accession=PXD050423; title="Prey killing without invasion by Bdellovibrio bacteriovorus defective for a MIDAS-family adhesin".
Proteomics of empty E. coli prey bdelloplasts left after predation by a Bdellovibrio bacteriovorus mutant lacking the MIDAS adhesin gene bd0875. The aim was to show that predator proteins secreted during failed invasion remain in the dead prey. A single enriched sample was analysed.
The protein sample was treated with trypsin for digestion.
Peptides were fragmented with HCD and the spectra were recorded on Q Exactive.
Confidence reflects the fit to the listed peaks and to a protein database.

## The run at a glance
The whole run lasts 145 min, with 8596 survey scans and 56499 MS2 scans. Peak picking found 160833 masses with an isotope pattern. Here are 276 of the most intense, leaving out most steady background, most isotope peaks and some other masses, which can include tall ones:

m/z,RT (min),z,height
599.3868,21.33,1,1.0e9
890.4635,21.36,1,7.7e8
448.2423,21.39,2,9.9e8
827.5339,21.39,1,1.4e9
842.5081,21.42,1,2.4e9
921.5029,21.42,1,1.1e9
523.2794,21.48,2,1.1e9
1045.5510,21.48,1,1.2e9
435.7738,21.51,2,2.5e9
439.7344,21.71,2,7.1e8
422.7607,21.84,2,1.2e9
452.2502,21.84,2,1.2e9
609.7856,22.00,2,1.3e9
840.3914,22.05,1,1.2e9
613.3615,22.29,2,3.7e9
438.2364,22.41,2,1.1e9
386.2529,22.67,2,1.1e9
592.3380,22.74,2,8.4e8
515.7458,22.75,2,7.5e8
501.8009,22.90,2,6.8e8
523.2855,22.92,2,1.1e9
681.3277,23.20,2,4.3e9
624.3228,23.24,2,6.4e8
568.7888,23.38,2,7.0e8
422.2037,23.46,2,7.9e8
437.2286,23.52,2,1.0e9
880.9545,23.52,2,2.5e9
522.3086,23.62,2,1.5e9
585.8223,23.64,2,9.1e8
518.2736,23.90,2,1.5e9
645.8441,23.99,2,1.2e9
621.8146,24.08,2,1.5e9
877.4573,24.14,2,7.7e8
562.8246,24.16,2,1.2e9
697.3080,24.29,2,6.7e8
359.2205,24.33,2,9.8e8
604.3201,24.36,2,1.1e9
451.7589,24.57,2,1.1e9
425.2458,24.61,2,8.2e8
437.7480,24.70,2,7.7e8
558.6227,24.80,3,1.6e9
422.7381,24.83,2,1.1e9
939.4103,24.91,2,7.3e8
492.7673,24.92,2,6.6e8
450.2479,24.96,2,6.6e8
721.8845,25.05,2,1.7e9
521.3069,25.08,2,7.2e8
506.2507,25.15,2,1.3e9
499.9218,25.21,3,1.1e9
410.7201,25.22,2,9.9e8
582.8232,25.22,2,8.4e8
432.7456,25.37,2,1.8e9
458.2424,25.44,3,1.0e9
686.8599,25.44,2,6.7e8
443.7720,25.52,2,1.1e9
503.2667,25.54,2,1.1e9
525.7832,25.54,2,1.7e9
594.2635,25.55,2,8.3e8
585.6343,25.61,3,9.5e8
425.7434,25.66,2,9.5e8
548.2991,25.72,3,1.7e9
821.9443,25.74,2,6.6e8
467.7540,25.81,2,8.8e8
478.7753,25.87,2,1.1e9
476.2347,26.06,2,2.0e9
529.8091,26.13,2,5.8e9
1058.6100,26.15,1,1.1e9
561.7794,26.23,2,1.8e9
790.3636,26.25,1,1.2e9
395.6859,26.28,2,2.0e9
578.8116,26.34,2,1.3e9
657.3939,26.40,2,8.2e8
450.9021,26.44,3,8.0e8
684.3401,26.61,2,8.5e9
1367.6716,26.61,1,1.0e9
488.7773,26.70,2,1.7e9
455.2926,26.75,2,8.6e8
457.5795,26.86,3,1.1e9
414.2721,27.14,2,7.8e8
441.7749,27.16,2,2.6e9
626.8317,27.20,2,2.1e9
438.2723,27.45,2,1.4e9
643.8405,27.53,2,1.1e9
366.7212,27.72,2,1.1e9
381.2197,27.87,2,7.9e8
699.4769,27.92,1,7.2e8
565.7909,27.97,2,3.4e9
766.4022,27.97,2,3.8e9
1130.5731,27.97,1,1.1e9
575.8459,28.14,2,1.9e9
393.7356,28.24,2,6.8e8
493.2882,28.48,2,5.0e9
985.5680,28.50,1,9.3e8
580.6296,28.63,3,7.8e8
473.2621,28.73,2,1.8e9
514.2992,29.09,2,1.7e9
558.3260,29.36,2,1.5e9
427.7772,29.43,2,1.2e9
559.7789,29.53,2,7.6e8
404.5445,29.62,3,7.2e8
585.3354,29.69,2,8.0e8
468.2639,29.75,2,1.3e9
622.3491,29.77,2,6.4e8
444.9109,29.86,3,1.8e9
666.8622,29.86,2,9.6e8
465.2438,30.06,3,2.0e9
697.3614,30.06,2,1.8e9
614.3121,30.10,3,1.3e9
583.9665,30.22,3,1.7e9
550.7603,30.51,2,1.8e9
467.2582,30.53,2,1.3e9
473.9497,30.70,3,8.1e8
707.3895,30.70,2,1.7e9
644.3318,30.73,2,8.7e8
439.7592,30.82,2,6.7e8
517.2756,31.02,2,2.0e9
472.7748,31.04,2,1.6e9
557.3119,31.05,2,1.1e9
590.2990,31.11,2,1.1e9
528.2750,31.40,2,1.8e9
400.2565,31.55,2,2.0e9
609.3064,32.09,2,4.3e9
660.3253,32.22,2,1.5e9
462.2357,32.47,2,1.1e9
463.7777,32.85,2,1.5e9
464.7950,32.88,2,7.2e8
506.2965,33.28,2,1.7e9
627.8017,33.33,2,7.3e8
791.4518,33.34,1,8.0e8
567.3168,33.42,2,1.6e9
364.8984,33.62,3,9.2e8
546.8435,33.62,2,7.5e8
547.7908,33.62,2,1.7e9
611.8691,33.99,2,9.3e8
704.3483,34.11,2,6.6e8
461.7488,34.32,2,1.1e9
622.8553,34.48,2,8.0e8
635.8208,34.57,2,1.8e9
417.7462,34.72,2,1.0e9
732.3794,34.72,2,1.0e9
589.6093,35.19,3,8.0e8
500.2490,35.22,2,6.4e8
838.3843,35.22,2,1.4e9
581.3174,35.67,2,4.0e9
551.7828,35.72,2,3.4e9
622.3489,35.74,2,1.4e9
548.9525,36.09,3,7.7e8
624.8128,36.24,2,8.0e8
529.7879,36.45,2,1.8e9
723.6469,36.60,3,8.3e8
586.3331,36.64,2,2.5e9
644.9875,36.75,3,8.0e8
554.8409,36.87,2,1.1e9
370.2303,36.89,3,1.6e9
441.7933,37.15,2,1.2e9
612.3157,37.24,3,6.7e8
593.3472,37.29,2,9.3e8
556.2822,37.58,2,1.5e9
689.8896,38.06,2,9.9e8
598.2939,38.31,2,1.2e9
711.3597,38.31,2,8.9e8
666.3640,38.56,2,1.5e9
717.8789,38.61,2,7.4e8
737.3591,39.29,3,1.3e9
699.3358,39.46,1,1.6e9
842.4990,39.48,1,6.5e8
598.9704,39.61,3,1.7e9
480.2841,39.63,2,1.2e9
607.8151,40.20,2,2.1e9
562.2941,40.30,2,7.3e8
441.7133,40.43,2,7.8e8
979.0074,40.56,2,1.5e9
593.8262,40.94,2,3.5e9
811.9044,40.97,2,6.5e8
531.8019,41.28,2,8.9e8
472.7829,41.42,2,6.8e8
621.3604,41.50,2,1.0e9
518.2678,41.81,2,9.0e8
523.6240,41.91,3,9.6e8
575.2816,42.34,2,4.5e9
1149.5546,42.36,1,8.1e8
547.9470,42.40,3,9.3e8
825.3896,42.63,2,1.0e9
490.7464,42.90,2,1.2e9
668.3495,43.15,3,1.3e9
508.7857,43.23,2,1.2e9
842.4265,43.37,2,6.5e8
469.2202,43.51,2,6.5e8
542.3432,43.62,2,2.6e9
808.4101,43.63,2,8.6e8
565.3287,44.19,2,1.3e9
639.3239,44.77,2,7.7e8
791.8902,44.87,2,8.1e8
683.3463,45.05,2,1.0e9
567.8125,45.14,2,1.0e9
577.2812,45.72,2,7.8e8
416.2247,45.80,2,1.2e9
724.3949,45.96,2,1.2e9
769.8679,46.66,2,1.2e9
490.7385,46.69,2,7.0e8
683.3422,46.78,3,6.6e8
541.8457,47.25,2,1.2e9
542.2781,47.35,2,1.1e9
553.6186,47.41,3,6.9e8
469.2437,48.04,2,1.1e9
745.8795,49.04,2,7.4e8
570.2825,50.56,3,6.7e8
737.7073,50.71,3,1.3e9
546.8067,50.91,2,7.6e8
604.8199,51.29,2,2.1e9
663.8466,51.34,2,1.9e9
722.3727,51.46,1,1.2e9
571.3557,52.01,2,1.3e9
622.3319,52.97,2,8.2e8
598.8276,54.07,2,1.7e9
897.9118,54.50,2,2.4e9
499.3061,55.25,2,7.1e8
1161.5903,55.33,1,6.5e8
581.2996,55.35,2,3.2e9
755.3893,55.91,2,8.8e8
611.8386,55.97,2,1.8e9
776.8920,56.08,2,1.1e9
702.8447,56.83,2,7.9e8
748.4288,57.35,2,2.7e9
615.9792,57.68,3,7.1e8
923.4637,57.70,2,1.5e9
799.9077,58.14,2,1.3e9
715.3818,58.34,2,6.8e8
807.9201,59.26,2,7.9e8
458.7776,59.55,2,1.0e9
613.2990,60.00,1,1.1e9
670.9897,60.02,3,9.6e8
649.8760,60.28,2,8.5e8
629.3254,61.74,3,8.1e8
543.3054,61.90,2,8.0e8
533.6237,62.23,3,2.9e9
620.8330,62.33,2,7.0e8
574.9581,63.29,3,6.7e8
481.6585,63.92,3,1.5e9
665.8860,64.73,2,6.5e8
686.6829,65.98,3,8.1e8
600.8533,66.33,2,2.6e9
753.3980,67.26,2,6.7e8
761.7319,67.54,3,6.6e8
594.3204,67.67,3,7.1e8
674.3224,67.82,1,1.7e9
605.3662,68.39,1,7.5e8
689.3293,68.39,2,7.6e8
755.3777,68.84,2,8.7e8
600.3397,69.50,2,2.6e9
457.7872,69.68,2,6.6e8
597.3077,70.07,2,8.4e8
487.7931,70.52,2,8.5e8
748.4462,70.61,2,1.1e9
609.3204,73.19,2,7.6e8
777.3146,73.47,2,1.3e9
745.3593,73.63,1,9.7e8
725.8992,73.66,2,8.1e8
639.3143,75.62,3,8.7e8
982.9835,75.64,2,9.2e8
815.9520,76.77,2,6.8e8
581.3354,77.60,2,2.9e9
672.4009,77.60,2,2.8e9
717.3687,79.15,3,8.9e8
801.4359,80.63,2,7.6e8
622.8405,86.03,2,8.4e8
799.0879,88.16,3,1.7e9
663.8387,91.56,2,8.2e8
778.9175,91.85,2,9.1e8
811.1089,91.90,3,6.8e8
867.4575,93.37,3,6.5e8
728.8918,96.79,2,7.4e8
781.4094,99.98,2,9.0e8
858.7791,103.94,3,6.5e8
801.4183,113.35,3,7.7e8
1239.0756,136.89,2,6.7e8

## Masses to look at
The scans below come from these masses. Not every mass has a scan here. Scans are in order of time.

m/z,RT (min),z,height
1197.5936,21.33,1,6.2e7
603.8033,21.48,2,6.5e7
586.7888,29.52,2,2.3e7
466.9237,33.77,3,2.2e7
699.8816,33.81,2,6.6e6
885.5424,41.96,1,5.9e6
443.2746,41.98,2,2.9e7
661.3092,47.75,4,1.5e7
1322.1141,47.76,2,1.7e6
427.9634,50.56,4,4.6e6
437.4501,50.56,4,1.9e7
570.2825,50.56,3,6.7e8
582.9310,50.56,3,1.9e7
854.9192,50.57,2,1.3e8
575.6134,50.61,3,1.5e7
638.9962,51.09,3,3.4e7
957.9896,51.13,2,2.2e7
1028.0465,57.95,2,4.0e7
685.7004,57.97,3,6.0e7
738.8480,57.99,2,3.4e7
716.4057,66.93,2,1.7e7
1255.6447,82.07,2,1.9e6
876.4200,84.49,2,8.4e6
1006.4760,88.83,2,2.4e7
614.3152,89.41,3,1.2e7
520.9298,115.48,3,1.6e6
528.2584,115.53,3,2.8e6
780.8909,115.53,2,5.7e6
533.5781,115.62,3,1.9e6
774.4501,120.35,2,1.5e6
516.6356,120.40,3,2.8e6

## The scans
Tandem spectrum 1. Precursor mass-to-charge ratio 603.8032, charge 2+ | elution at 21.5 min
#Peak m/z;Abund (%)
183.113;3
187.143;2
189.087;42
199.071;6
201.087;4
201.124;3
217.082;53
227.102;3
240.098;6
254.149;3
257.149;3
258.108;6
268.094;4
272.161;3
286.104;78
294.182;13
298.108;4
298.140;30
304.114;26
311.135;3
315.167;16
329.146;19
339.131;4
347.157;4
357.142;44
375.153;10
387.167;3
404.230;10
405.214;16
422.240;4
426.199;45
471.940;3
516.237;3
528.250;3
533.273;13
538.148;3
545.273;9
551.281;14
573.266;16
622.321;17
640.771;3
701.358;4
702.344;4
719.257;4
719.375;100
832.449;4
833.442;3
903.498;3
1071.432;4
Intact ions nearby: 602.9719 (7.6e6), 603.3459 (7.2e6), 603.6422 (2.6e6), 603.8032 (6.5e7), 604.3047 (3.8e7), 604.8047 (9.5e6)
Call: SESAIPAEQFK
Assignment confidence: 99%
Alternatives: n/a
Explained peaks:
- a2+, 189.09
- b2-H2O+, 199.07
- int(AE), 201.09
- b2+, 217.08
- int(EQ-H2O), 240.10
- int(SAI-H2O), 254.15
- int(EQ), 258.11
- int(SAI), 272.16
- b3-H2O+, 286.10
- y2+, 294.18
- int(PAE), 298.14
- b3+, 304.11
- int(AEQ-H2O), 311.14
- int(AEQ), 329.15
- a4+, 347.16
- b4-H2O+, 357.14
- b4+, 375.15
- y3-H2O+, 404.23
- y3-NH3+, 405.21
- y3+, 422.24
- int(PAEQ), 426.20
- y4-H2O+, 533.27
- y4+, 551.28
- int(PAEQF), 573.27
- y5+, 622.32
- y6-H2O+, 701.36
- y6-NH3+, 702.34
- y6+, 719.38
- y7+, 832.45
- y8+, 903.50

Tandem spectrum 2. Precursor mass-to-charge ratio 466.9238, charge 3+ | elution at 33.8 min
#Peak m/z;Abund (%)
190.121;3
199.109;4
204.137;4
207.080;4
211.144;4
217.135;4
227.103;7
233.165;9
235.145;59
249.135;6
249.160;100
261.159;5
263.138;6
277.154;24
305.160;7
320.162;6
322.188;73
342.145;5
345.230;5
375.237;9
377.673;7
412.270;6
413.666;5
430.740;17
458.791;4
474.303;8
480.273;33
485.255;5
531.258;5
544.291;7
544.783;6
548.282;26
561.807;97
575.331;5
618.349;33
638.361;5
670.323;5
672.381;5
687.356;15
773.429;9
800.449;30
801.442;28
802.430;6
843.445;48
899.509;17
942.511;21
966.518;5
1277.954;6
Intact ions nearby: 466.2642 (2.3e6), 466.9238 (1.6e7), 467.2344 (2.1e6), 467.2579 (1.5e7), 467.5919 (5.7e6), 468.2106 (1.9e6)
Call: YLYVGVRPEFR
Assignment confidence: 99%
Alternatives: n/a
Explained peaks:
- int(PE-CO), 199.11
- int(PE), 227.10
- int(YV-CO), 235.15
- a2+, 249.16
- int(YV), 263.14
- b2+, 277.15
- y2-NH3+, 305.16
- int(YVG), 320.16
- y2+, 322.19
- y7++, 430.74
- y8++, 480.27
- y4-NH3+, 531.26
- y4+, 548.28
- y9++, 561.81
- y10++, 618.35
- y5-NH3+, 687.36
- y7-NH3+, 843.45
- y8-NH3+, 942.51

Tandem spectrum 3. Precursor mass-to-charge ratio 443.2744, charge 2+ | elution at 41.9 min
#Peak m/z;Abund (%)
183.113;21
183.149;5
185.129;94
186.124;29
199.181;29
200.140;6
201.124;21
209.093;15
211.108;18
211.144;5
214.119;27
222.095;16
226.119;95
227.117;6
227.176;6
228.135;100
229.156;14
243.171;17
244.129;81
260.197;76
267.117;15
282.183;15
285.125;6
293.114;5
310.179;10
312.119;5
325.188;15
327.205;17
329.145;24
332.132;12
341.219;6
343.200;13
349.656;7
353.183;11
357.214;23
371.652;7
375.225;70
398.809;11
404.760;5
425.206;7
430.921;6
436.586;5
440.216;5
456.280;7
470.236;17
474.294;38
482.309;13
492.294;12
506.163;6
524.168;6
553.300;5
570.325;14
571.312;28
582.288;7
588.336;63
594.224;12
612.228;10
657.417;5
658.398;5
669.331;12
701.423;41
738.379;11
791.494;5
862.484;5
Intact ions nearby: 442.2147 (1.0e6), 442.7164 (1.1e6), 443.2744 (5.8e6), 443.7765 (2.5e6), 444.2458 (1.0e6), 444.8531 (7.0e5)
Call: ALLNVDKL
Assignment confidence: 99%
Alternatives: n/a
Explained peaks:
- b2+, 185.13
- y2-NH3+, 243.17
- y2+, 260.20
- int(LNV), 327.21
- int(NVD), 329.15
- int(LLN), 341.22
- int(VDK), 343.20
- y3-H2O+, 357.21
- y3+, 375.23
- y4-H2O+, 456.28
- y4+, 474.29
- y5-H2O+, 570.33
- y5-NH3+, 571.31
- y5+, 588.34
- y6+, 701.42

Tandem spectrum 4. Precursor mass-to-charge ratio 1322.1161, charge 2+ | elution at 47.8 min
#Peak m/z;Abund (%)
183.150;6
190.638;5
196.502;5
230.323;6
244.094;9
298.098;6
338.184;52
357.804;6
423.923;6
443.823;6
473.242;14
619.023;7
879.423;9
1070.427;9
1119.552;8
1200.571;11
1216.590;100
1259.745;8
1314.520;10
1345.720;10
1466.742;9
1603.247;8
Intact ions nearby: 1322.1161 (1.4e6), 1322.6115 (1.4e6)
Call: DQPIFDYHC(+57.02)HLPPQQIAEDYR isolated at M+1
Assignment confidence: 90%
Alternatives: n/a
Explained peaks:
- b2+, 244.09
- int(HC(+57.02)), 298.10
- y2+, 338.18
- int(PIFD), 473.24
- y9+, 1119.55
- y10+, 1216.59
- y12+, 1466.74

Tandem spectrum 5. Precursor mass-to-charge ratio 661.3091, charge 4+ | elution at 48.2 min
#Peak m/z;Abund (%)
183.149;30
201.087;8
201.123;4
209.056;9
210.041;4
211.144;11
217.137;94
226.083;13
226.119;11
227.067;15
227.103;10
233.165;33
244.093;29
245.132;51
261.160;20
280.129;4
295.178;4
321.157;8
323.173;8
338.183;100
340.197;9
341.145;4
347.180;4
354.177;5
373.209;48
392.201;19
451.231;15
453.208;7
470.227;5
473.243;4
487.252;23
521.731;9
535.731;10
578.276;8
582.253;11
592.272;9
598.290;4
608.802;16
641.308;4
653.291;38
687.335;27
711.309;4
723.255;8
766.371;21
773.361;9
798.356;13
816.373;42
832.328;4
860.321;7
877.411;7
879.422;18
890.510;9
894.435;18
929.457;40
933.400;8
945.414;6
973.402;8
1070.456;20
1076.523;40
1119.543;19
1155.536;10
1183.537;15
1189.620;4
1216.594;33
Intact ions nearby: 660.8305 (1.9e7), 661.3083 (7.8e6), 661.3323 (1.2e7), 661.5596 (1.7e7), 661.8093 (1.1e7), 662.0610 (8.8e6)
Call: DQPIFDYHC(+57.02)HLPPQQIAEDYR
Assignment confidence: 99%
Alternatives: n/a
Explained peaks:
- b2-H2O+, 226.08
- b2-NH3+, 227.07
- b2+, 244.09
- y2-NH3+, 321.16
- int(PPQ), 323.17
- y2+, 338.18
- b3+, 341.15
- int(PQQ), 354.18
- int(PPQQ), 451.23
- y3+, 453.21
- int(PIFD), 473.24
- y4+, 582.25
- y10++, 608.80
- y5+, 653.29
- y6+, 766.37
- int(PIFDYH), 773.36
- y7-NH3+, 877.41
- y7+, 894.44
- y9+, 1119.54
- y10+, 1216.59

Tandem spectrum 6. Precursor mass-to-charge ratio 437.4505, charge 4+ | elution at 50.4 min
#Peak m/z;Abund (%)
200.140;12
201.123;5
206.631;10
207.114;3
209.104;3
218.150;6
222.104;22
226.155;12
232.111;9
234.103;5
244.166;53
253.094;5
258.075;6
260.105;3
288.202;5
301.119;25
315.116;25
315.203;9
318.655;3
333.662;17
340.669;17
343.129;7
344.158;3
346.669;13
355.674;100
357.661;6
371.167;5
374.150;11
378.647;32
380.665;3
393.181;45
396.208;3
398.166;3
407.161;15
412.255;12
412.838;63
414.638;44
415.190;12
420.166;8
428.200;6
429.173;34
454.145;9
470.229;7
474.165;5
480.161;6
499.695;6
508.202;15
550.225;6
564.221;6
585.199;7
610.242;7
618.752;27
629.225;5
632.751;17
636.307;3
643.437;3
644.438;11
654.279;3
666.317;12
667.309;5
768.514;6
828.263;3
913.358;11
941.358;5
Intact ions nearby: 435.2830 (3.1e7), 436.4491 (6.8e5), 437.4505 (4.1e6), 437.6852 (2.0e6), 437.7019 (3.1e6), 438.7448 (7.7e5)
Call: C(+57.02)VNMVADLWHAPAPK with a calcium ion in place of two protons (+37.947 Da); the site is not settled
Assignment confidence: 90%
Alternatives: n/a
Explained peaks:
- y4++, 206.63
- y2-H2O+, 226.16
- a2+, 232.11
- y2+, 244.17
- b2+, 260.11
- y3+, 315.20
- b3+, 374.15
- y4+, 412.26
- b10++, 632.75
- b7+, 828.26
- a8+, 913.36
- b8+, 941.36

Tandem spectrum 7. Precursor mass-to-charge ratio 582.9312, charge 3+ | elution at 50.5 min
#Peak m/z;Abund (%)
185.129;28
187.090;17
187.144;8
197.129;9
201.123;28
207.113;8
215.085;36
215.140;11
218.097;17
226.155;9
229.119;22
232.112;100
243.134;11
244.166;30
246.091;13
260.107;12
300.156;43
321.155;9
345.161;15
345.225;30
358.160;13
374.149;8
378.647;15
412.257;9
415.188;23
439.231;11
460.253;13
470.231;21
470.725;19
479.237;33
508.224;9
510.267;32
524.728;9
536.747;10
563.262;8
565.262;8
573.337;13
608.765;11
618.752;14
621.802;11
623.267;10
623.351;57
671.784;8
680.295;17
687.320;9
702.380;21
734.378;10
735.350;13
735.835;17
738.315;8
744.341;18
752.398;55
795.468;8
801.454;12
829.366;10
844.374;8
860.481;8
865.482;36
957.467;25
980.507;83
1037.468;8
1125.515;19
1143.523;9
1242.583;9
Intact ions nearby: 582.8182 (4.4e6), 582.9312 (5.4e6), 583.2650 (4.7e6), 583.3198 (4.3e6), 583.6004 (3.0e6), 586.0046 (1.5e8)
The same neutral mass and time as scan 6, whose b2+, b3+, y2+ and y4+ are here too. So this is probably the same peptide, though this scan can't settle it alone.
Call: not identified

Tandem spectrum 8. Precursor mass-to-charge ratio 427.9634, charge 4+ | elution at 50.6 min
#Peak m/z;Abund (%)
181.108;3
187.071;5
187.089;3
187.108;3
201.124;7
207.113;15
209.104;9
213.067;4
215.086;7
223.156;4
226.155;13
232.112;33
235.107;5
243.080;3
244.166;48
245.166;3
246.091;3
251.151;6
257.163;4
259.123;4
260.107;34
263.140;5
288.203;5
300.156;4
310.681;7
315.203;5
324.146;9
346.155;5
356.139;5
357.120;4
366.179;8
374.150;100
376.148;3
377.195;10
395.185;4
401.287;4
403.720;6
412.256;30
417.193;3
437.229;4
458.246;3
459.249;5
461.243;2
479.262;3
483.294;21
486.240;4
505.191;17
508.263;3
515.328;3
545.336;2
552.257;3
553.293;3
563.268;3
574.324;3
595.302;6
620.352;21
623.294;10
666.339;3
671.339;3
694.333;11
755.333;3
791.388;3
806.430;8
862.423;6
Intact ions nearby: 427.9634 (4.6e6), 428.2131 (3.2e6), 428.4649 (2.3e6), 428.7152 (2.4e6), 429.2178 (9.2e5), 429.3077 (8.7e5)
Compared with scan 6, this peptide measures about 37.95 Da lighter. The peaks in common include that scan's b2+, b3+, y2+, y3+ and y4+.
Call: C(+57.02)VNMVADLWHAPAPK
Assignment confidence: 99%
Alternatives: n/a
Explained peaks:
- int(HA-CO), 181.11
- int(AD), 187.07
- int(HA), 209.10
- y2-H2O+, 226.16
- a2+, 232.11
- y2+, 244.17
- int(NM), 246.09
- b2+, 260.11
- int(ADL), 300.16
- y6++, 310.68
- y3+, 315.20
- int(WH), 324.15
- a3+, 346.16
- b3-H2O+, 356.14
- b3-NH3+, 357.12
- b3+, 374.15
- int(HAPA), 377.20
- int(WHA), 395.19
- y7++, 403.72
- y4+, 412.26
- int(LWH), 437.23
- y5+, 483.29
- b4+, 505.19
- int(DLWH), 552.26
- y10++, 553.29
- y6+, 620.35
- y7+, 806.43

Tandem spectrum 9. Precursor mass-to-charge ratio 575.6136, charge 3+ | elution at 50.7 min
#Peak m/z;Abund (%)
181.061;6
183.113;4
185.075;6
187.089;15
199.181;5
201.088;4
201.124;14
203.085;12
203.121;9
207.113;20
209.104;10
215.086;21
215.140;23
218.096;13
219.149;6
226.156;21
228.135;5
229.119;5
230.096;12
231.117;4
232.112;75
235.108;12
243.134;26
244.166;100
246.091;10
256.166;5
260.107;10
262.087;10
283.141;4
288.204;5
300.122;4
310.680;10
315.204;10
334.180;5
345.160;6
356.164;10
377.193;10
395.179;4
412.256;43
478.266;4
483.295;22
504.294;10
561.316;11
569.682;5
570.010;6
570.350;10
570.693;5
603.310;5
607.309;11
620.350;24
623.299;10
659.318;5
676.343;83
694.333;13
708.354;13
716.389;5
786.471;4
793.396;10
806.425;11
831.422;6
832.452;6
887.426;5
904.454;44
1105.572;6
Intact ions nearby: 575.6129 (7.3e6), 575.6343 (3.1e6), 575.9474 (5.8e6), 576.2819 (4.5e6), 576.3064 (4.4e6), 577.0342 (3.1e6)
Relative to scan 8, the neutral mass is about 15.99 Da heavier. Recurring here: scan 8's b2+, y2+, y3+, y4+, y5+, y6+, y6++ and y7+.
Call: C(+57.02)VNM(+15.99)VADLWHAPAPK
Assignment confidence: 99%
Alternatives: n/a
Explained peaks:
- int(DL-CO), 201.12
- int(HA), 209.10
- y2-H2O+, 226.16
- int(DL), 229.12
- a2+, 232.11
- y2+, 244.17
- b2+, 260.11
- int(NM(+15.99)), 262.09
- y6++, 310.68
- y3+, 315.20
- int(HAPA), 377.19
- y4+, 412.26
- y5+, 483.30
- y6+, 620.35
- y12++, 676.34
- y7+, 806.43
- y10+, 1105.57

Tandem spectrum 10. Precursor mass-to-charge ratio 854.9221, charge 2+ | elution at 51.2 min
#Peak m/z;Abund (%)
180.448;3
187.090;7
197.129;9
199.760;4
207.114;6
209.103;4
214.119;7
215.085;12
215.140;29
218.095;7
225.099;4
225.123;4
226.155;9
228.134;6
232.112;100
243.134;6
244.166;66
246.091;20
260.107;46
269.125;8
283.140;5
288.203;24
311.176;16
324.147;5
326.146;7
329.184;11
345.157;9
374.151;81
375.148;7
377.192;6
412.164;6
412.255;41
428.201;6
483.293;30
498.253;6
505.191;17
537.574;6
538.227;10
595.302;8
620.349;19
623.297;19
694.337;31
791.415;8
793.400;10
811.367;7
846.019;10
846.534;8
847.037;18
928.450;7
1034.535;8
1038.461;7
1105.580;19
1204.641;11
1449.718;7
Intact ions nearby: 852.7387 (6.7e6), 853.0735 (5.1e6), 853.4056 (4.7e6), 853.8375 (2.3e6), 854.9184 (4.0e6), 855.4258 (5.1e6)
Same neutral mass as scan 8, at another charge. Recurring here: scan 8's b2+, b3+, b4+, y2+, y4+, y5+ and y6+.
Call: C(+57.02)VNMVADLWHAPAPK
Assignment confidence: 99%
Alternatives: n/a
Explained peaks:
- int(HA), 209.10
- int(VN), 214.12
- int(NM-CO), 218.10
- y2-H2O+, 226.16
- a2+, 232.11
- y2+, 244.17
- int(NM), 246.09
- b2+, 260.11
- int(WH), 324.15
- int(VNM), 345.16
- b3+, 374.15
- int(HAPA), 377.19
- y4+, 412.26
- y5+, 483.29
- b4+, 505.19
- y6+, 620.35
- y9+, 1034.54
- y10+, 1105.58
- y11+, 1204.64
- y13+, 1449.72

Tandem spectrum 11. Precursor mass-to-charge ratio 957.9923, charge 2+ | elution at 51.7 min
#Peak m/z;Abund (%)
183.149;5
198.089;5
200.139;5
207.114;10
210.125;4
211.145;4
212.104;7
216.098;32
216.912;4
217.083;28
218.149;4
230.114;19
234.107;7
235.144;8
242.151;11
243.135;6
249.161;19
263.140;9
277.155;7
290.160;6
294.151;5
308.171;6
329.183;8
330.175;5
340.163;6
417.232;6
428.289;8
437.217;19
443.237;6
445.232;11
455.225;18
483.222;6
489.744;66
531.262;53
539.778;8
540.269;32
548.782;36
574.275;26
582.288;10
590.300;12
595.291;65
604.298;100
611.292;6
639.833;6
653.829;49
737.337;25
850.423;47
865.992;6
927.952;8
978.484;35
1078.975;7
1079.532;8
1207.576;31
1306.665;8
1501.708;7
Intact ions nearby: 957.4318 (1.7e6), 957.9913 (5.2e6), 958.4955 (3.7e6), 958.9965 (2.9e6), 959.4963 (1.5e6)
Call: HGLHEYLQTQVVYLQS
Assignment confidence: 99%
Alternatives: n/a
Explained peaks:
- int(QT-H2O), 212.10
- y2-H2O+, 216.10
- y2-NH3+, 217.08
- int(QT), 230.11
- y2+, 234.11
- int(VY-CO), 235.14
- int(LQ), 242.15
- int(YL-CO), 249.16
- int(VY), 263.14
- int(YL), 277.16
- b3-H2O+, 290.16
- b3+, 308.17
- y3-H2O+, 329.18
- int(GLHE), 437.22
- b4+, 445.23
- b8++, 489.74
- b9-H2O++, 531.26
- b9++, 540.27
- b5+, 574.28
- b10-H2O++, 595.29
- b10++, 604.30
- b11++, 653.83
- b6+, 737.34
- b7+, 850.42
- b8+, 978.48
- b9+, 1079.53
- b10+, 1207.58
- b11+, 1306.67

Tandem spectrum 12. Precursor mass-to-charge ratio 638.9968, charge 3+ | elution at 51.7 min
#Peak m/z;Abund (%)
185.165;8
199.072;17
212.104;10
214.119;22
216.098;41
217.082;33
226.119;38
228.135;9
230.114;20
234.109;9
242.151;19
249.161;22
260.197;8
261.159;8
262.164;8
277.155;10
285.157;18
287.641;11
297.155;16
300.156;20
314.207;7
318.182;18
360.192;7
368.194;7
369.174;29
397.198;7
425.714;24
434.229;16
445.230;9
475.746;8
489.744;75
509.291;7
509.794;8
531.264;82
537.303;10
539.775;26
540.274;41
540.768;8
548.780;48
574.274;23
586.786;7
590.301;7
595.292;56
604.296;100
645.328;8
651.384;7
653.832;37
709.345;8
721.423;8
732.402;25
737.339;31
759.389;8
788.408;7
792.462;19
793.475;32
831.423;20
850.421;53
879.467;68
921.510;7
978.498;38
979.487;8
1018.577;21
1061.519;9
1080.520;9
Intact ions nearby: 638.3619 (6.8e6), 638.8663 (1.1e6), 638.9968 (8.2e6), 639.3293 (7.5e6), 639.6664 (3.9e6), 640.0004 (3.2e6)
Same neutral mass as scan 11, in a different charge state and at about the same time. Recurring here: scan 11's b5+, b6+, b7+, b8++, b9++, b10++, b11++ and y2+.
Call: HGLHEYLQTQVVYLQS
Assignment confidence: 99%
Alternatives: n/a
Explained peaks:
- int(QT-H2O), 212.10
- y2-H2O+, 216.10
- y2-NH3+, 217.08
- int(QV), 228.14
- int(QT), 230.11
- y2+, 234.11
- int(LQ), 242.15
- int(YL-CO), 249.16
- int(YL), 277.16
- b5++, 287.64
- b6++, 369.17
- b7++, 425.71
- b4+, 445.23
- b8++, 489.74
- b9-H2O++, 531.26
- b9++, 540.27
- b5+, 574.27
- b10-H2O++, 595.29
- b10++, 604.30
- b11++, 653.83
- a6+, 709.35
- b6+, 737.34
- b7+, 850.42
- b9-H2O+, 1061.52

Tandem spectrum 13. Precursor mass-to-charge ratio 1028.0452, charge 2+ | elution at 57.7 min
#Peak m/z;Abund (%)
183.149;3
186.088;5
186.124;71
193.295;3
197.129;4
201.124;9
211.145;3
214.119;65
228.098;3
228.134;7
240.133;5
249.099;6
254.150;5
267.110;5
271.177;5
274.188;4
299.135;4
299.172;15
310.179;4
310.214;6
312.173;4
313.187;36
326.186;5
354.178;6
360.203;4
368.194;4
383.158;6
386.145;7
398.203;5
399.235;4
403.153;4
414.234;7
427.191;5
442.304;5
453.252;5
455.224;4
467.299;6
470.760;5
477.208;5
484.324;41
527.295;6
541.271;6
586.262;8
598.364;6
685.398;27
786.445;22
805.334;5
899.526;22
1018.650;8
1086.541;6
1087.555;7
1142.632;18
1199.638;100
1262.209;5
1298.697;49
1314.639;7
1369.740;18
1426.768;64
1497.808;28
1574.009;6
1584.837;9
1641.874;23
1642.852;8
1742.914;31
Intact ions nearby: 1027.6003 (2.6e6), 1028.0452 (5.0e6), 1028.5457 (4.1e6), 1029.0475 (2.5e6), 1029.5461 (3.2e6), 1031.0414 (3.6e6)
Call: NVVTGSAGAVGNELTSNPLVR
Assignment confidence: 99%
Alternatives: n/a
Explained peaks:
- int(PL-CO), 183.15
- a2+, 186.12
- int(VT), 201.12
- int(PL), 211.15
- b2+, 214.12
- int(GAV), 228.13
- y2+, 274.19
- int(SNP), 299.14
- int(AGAV), 299.17
- int(PLV), 310.21
- b3+, 313.19
- b4+, 414.23
- b5-H2O+, 453.25
- y4-NH3+, 467.30
- y4+, 484.32
- b6-NH3+, 541.27
- y5+, 598.36
- y6+, 685.40
- y7+, 786.45
- y8+, 899.53
- y10+, 1142.63
- y11+, 1199.64
- y12+, 1298.70
- y13+, 1369.74
- y14+, 1426.77
- y15+, 1497.81
- y16+, 1584.84
- y17+, 1641.87
- y18+, 1742.91

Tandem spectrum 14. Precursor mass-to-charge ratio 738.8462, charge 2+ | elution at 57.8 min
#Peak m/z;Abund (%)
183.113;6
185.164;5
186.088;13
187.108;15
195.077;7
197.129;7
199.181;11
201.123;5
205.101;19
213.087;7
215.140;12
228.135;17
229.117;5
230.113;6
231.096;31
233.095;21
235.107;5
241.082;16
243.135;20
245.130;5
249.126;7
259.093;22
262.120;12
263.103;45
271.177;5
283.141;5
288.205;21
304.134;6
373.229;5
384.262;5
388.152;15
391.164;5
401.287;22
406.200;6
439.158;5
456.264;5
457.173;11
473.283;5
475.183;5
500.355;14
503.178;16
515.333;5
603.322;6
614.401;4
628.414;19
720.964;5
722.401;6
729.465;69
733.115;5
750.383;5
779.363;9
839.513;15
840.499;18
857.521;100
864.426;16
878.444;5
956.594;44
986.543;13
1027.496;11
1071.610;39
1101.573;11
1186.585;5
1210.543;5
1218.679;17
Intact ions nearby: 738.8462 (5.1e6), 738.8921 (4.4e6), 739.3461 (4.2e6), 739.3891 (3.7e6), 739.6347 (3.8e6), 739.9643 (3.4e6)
Call: KLMTEFNYNSVM
Assignment confidence: 85%
Alternatives: n/a
Explained peaks:
- y2+, 249.13
- b3+, 373.23
- b4-H2O+, 456.26
- b5+, 603.32
- b6+, 750.38
- b7+, 864.43
- b8+, 1027.50
- b10-H2O+, 1210.54

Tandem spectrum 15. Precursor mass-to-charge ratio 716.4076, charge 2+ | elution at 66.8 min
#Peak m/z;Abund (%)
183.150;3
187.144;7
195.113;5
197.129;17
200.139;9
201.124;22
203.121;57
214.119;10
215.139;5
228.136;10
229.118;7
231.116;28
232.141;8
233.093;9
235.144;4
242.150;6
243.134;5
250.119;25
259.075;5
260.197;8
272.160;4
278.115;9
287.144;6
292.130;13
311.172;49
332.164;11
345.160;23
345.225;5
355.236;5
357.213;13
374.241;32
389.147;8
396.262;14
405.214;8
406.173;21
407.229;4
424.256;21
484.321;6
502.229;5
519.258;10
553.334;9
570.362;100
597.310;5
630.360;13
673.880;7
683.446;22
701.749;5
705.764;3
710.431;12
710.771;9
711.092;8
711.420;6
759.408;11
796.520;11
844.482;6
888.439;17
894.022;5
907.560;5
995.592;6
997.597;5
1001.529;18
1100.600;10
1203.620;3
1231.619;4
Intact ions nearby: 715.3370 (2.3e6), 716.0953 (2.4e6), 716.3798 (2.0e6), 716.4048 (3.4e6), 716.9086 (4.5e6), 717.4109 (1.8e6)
Call: MVNYQLIPVNLK
Assignment confidence: 99%
Alternatives: n/a
Explained peaks:
- a2+, 203.12
- b2+, 231.12
- y2+, 260.20
- int(PVN), 311.17
- b3+, 345.16
- int(QLI), 355.24
- y3-NH3+, 357.21
- y3+, 374.24
- int(YQL), 405.21
- int(NYQ), 406.17
- int(IPVN), 424.26
- int(NYQL), 519.26
- y5-NH3+, 553.33
- y5+, 570.36
- y6+, 683.45
- y8-NH3+, 907.56

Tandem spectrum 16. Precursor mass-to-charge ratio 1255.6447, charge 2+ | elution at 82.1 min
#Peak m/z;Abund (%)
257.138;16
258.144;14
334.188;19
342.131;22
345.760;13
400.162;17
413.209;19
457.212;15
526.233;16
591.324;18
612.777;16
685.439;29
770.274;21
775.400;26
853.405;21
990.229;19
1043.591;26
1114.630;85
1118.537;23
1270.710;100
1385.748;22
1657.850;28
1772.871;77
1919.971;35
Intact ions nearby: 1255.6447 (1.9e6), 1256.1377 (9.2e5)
Call: GVTPVHFDSANDGVAAASEAVNLLR
Assignment confidence: 90%
Alternatives: n/a
Explained peaks:
- b3+, 258.14
- int(PVH), 334.19
- int(HFD), 400.16
- b6+, 591.32
- y6+, 685.44
- b8+, 853.41
- y10+, 1043.59
- y11+, 1114.63
- y22-NH3++, 1118.54
- y13+, 1270.71
- y14+, 1385.75
- y17+, 1657.85
- y18+, 1772.87
- y19+, 1919.97

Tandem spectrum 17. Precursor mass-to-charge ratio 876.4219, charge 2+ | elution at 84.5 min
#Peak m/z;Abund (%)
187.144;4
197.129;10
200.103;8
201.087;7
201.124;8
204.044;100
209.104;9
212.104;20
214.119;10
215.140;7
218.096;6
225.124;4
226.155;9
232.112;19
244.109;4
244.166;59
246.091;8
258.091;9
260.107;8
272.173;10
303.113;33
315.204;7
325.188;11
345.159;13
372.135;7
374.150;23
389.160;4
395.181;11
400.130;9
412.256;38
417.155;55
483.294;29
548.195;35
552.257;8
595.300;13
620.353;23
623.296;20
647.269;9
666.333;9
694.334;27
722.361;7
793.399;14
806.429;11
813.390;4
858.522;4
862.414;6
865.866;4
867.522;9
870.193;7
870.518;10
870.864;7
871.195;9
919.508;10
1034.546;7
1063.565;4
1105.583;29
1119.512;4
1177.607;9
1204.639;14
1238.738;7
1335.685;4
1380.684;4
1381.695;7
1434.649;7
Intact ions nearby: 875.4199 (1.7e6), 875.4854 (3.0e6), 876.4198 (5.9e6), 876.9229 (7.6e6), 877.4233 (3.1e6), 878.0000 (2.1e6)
Against scan 10, the neutral mass is about 43.00 Da heavier. Recurring here: scan 10's y2+, y4+, y5+, y6+, y9+, y10+ and y11+. Shifted by that mass: scan 10's b2+ to 303.11, b3+ to 417.16, b4+ to 548.20.
Call: (+43.01)-C(+57.02)VNMVADLWHAPAPK
Assignment confidence: 90%
Alternatives: n/a
Explained peaks:
- b1+, 204.04
- int(HA), 209.10
- int(VN), 214.12
- int(NM-CO), 218.10
- y2-H2O+, 226.16
- y2+, 244.17
- int(NM), 246.09
- b2+, 303.11
- y3+, 315.20
- int(VNM), 345.16
- a3+, 389.16
- int(WHA), 395.18
- b3-NH3+, 400.13
- y4+, 412.26
- b3+, 417.16
- y5+, 483.29
- b4+, 548.20
- int(DLWH), 552.26
- y6+, 620.35
- b5+, 647.27
- y7+, 806.43
- y8+, 919.51
- y9+, 1034.55
- y10+, 1105.58
- y11+, 1204.64
- y12+, 1335.69

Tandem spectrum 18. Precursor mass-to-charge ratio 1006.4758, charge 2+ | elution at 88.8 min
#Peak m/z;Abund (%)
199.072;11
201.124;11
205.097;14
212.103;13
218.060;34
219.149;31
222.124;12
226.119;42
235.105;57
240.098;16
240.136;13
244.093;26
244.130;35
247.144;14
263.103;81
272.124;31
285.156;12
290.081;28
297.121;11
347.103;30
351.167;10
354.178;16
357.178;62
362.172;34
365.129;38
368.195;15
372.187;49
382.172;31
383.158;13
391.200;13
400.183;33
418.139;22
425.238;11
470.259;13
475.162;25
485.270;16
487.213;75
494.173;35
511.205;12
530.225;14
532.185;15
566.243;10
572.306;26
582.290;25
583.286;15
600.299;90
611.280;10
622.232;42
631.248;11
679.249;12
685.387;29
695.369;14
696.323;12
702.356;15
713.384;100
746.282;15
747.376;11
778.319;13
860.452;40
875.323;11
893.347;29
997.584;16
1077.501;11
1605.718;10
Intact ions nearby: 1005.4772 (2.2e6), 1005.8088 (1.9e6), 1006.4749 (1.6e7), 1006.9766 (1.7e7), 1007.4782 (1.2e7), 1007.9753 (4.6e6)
Call: DKQDLIFGC(+57.02)EQGVDFVAA
Assignment confidence: 99%
Alternatives: n/a
Explained peaks:
- b2-H2O+, 226.12
- b2+, 244.13
- int(GVD), 272.12
- int(QGV), 285.16
- int(GC(+57.02)E), 347.10
- b3-H2O+, 354.18
- int(QDL), 357.18
- int(VDF), 362.17
- int(FGC(+57.02)), 365.13
- b3+, 372.19
- int(QGVD), 400.18
- int(C(+57.02)EQ), 418.14
- int(QDLI), 470.26
- int(GC(+57.02)EQ), 475.16
- int(KQDL), 485.27
- b4+, 487.21
- int(FGC(+57.02)E), 494.17
- a5+, 572.31
- b5-H2O+, 582.29
- b5+, 600.30
- a6+, 685.39
- b6-H2O+, 695.37
- b12++, 696.32
- b6+, 713.38
- b7+, 860.45
- b9+, 1077.50
- b14+, 1605.72

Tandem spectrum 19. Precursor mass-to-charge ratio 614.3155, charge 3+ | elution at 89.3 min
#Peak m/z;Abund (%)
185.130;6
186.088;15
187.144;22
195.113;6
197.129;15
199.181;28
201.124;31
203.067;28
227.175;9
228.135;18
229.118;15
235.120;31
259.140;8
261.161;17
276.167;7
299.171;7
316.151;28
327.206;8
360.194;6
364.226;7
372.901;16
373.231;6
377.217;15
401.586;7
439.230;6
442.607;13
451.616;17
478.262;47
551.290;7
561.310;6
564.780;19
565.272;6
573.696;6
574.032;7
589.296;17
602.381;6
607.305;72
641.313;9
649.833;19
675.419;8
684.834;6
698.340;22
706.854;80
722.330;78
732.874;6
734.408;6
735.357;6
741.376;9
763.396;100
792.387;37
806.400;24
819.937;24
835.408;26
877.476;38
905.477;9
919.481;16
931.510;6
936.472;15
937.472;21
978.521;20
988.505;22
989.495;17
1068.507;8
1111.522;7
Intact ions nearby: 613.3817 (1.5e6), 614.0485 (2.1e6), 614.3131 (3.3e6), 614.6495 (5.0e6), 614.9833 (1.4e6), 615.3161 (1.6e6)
Call: no confident match

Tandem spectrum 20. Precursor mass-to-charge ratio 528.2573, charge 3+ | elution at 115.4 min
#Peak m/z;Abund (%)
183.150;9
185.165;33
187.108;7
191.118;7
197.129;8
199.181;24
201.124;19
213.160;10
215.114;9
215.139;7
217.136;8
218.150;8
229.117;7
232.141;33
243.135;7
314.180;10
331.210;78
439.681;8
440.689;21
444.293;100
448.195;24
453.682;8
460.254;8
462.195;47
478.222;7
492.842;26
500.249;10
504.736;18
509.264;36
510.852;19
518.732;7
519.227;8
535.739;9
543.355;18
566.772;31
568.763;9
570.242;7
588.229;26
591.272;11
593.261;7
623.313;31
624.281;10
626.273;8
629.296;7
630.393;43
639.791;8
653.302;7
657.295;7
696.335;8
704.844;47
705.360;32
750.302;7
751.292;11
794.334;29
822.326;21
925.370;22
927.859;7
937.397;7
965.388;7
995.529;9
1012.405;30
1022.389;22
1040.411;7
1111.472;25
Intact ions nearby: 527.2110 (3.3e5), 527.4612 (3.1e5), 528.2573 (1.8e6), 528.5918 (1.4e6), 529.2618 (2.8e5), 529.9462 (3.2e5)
Call: SSYLDYAMSVIVGR with a sodium ion in place of a proton (+21.982 Da) (unlocalised)
Assignment confidence: 90%
Alternatives: n/a
Explained peaks:
- int(VI-CO), 185.17
- int(SV), 187.11
- int(VI), 213.16
- y2-NH3+, 215.11
- y2+, 232.14
- y3-NH3+, 314.18
- y3+, 331.21
- y4+, 444.29
- y5+, 543.36
- y10++, 566.77
- b5+, 588.23
- y11++, 623.31
- y6+, 630.39
- y12-NH3++, 696.34
- y12++, 704.84
- b6+, 751.29
- a7+, 794.33
- b7+, 822.33
- y9+, 995.53
- a9+, 1012.41
- b9-H2O+, 1022.39
- b9+, 1040.41

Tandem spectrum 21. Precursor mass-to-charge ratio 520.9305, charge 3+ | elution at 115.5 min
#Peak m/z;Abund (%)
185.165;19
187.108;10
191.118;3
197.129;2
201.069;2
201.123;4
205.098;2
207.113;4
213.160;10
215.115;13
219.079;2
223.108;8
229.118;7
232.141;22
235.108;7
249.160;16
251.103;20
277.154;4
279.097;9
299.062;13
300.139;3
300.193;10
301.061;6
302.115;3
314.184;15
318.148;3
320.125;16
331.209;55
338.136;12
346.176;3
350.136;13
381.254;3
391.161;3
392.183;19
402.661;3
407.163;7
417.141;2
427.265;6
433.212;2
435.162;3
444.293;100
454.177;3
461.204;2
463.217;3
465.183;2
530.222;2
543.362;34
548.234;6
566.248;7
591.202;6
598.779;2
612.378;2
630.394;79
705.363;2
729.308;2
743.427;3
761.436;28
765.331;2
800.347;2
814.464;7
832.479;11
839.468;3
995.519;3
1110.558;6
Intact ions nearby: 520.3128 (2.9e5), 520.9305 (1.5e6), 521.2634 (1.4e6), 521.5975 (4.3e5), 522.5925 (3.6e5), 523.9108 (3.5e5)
Relative to scan 20, this peptide measures about 21.98 Da lighter. The peaks in common include scan 20's y2+, y3+, y4+, y5+ and y6+. Moved by the same mass: scan 20's b5+ to 566.25, b6+ to 729.31, b7+ to 800.35.
Call: SSYLDYAMSVIVGR
Assignment confidence: 99%
Alternatives: n/a
Explained peaks:
- int(VI-CO), 185.17
- int(SV), 187.11
- int(MS-H2O), 201.07
- int(LD-CO), 201.12
- int(YA-CO), 207.11
- int(VI), 213.16
- y2-NH3+, 215.12
- int(MS), 219.08
- int(SY-CO), 223.11
- int(LD), 229.12
- y2+, 232.14
- int(YA), 235.11
- int(YL-CO), 249.16
- int(SY), 251.10
- int(YL), 277.15
- int(DY), 279.10
- int(MSV-H2O), 300.14
- int(SVI), 300.19
- y3-NH3+, 314.18
- int(MSV), 318.15
- b3-H2O+, 320.13
- y3+, 331.21
- b3+, 338.14
- int(DYA), 350.14
- int(YLD), 392.18
- y4-NH3+, 427.27
- b4-H2O+, 433.21
- y4+, 444.29
- int(LDYA), 463.22
- y5+, 543.36
- b5-H2O+, 548.23
- b5+, 566.25
- y6-H2O+, 612.38
- y6+, 630.39
- b6+, 729.31
- y7-H2O+, 743.43
- y7+, 761.44
- b7+, 800.35
- y8-H2O+, 814.46
- y8+, 832.48
- y10+, 1110.56

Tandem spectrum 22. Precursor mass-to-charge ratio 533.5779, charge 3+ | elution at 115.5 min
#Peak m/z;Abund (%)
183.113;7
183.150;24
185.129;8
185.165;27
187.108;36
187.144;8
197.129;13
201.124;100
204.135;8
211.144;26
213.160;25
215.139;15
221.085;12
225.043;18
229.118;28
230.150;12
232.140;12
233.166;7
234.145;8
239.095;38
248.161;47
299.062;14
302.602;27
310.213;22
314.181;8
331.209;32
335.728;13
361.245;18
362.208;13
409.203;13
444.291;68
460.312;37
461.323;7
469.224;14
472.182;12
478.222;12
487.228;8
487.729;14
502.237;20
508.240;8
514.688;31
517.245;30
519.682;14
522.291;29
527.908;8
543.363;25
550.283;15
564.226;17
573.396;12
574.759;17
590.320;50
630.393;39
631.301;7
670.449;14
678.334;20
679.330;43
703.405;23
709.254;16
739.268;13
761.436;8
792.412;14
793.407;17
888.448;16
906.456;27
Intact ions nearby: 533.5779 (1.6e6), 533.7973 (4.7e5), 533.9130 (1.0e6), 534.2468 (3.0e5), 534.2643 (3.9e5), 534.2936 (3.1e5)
Compared with scan 21, this peptide measures about 37.94 Da heavier. Shared peaks include scan 21's y2+, y3+, y4+, y5+, y6+ and y7+.
Call: SSYLDYAMSVIVGR + a calcium ion in place of two protons (+37.947 Da) (site open)
Assignment confidence: 90%
Alternatives: n/a
Explained peaks:
- y2+, 232.14
- y3-NH3+, 314.18
- y3+, 331.21
- y4+, 444.29
- precursor-NH3+++, 527.91
- y5+, 543.36
- y10++, 574.76
- y6+, 630.39
- y11++, 631.30
- y7+, 761.44

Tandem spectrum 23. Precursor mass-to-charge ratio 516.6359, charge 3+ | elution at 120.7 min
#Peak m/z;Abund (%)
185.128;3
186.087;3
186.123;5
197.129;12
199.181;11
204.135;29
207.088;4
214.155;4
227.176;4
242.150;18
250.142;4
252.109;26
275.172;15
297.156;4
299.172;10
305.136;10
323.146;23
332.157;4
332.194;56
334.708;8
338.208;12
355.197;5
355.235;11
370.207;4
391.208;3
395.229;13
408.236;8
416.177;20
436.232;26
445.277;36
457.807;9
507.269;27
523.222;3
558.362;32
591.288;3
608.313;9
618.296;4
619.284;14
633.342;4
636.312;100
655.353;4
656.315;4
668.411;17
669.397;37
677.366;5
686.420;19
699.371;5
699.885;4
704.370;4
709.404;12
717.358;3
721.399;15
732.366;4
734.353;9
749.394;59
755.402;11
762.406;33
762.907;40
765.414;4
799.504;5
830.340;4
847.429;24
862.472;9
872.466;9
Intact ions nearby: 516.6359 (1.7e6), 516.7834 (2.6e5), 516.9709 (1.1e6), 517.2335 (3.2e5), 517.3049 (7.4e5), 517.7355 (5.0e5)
Call: HNALAELIQLLGAGK
Assignment confidence: 99%
Alternatives: n/a
Explained peaks:
- int(AL), 185.13
- int(NA), 186.09
- y2-H2O+, 186.12
- int(LI-CO), 199.18
- y2+, 204.14
- int(IQ-CO), 214.16
- int(LI), 227.18
- int(IQ), 242.15
- b2+, 252.11
- y3+, 275.17
- int(NAL), 299.17
- b3-H2O+, 305.14
- b3+, 323.15
- y4+, 332.19
- int(LIQ), 355.24
- int(NALA), 370.21
- a4+, 408.24
- b4+, 436.23
- y5+, 445.28
- b5+, 507.27
- y6+, 558.36
- a6+, 608.31
- b6-H2O+, 618.30
- b6-NH3+, 619.28
- b6+, 636.31
- y7-NH3+, 669.40
- y7+, 686.42
- a7+, 721.40
- b7-NH3+, 732.37
- b7+, 749.39
- y8+, 799.50
- b8+, 862.47

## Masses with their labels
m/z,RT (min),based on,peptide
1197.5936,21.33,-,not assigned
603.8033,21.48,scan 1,SESAIPAEQFK
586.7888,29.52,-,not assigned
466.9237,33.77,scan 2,YLYVGVRPEFR
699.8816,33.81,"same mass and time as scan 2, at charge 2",YLYVGVRPEFR
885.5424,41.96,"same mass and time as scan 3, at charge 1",ALLNVDKL
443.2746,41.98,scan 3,ALLNVDKL
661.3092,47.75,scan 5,DQPIFDYHC(+57.02)HLPPQQIAEDYR
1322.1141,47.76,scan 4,DQPIFDYHC(+57.02)HLPPQQIAEDYR isolated at M+1
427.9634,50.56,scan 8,C(+57.02)VNMVADLWHAPAPK
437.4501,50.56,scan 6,"C(+57.02)VNMVADLWHAPAPK and a calcium ion in place of two protons (+37.947 Da), position not fixed by the fragments"
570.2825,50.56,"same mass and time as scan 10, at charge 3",C(+57.02)VNMVADLWHAPAPK
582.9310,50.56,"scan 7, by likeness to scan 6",C(+57.02)VNMVADLWHAPAPK with a calcium ion in place of two protons (+37.947 Da); the site is not settled
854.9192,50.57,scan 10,C(+57.02)VNMVADLWHAPAPK
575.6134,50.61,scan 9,C(+57.02)VNM(+15.99)VADLWHAPAPK
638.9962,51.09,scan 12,HGLHEYLQTQVVYLQS
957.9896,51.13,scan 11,HGLHEYLQTQVVYLQS
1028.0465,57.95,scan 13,NVVTGSAGAVGNELTSNPLVR
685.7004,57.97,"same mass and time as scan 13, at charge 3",NVVTGSAGAVGNELTSNPLVR
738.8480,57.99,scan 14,KLMTEFNYNSVM
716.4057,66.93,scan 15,MVNYQLIPVNLK
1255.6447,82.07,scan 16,GVTPVHFDSANDGVAAASEAVNLLR
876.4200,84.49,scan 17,(+43.01)-C(+57.02)VNMVADLWHAPAPK
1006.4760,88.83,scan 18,DKQDLIFGC(+57.02)EQGVDFVAA
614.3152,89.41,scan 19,not assigned
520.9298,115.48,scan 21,SSYLDYAMSVIVGR
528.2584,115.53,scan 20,SSYLDYAMSVIVGR + a sodium ion in place of a proton (+21.982 Da) (site open)
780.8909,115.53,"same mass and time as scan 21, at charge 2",SSYLDYAMSVIVGR
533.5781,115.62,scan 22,SSYLDYAMSVIVGR with a calcium ion in place of two protons (+37.947 Da); the site is not settled
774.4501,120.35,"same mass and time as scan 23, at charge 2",HNALAELIQLLGAGK
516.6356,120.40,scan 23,HNALAELIQLLGAGK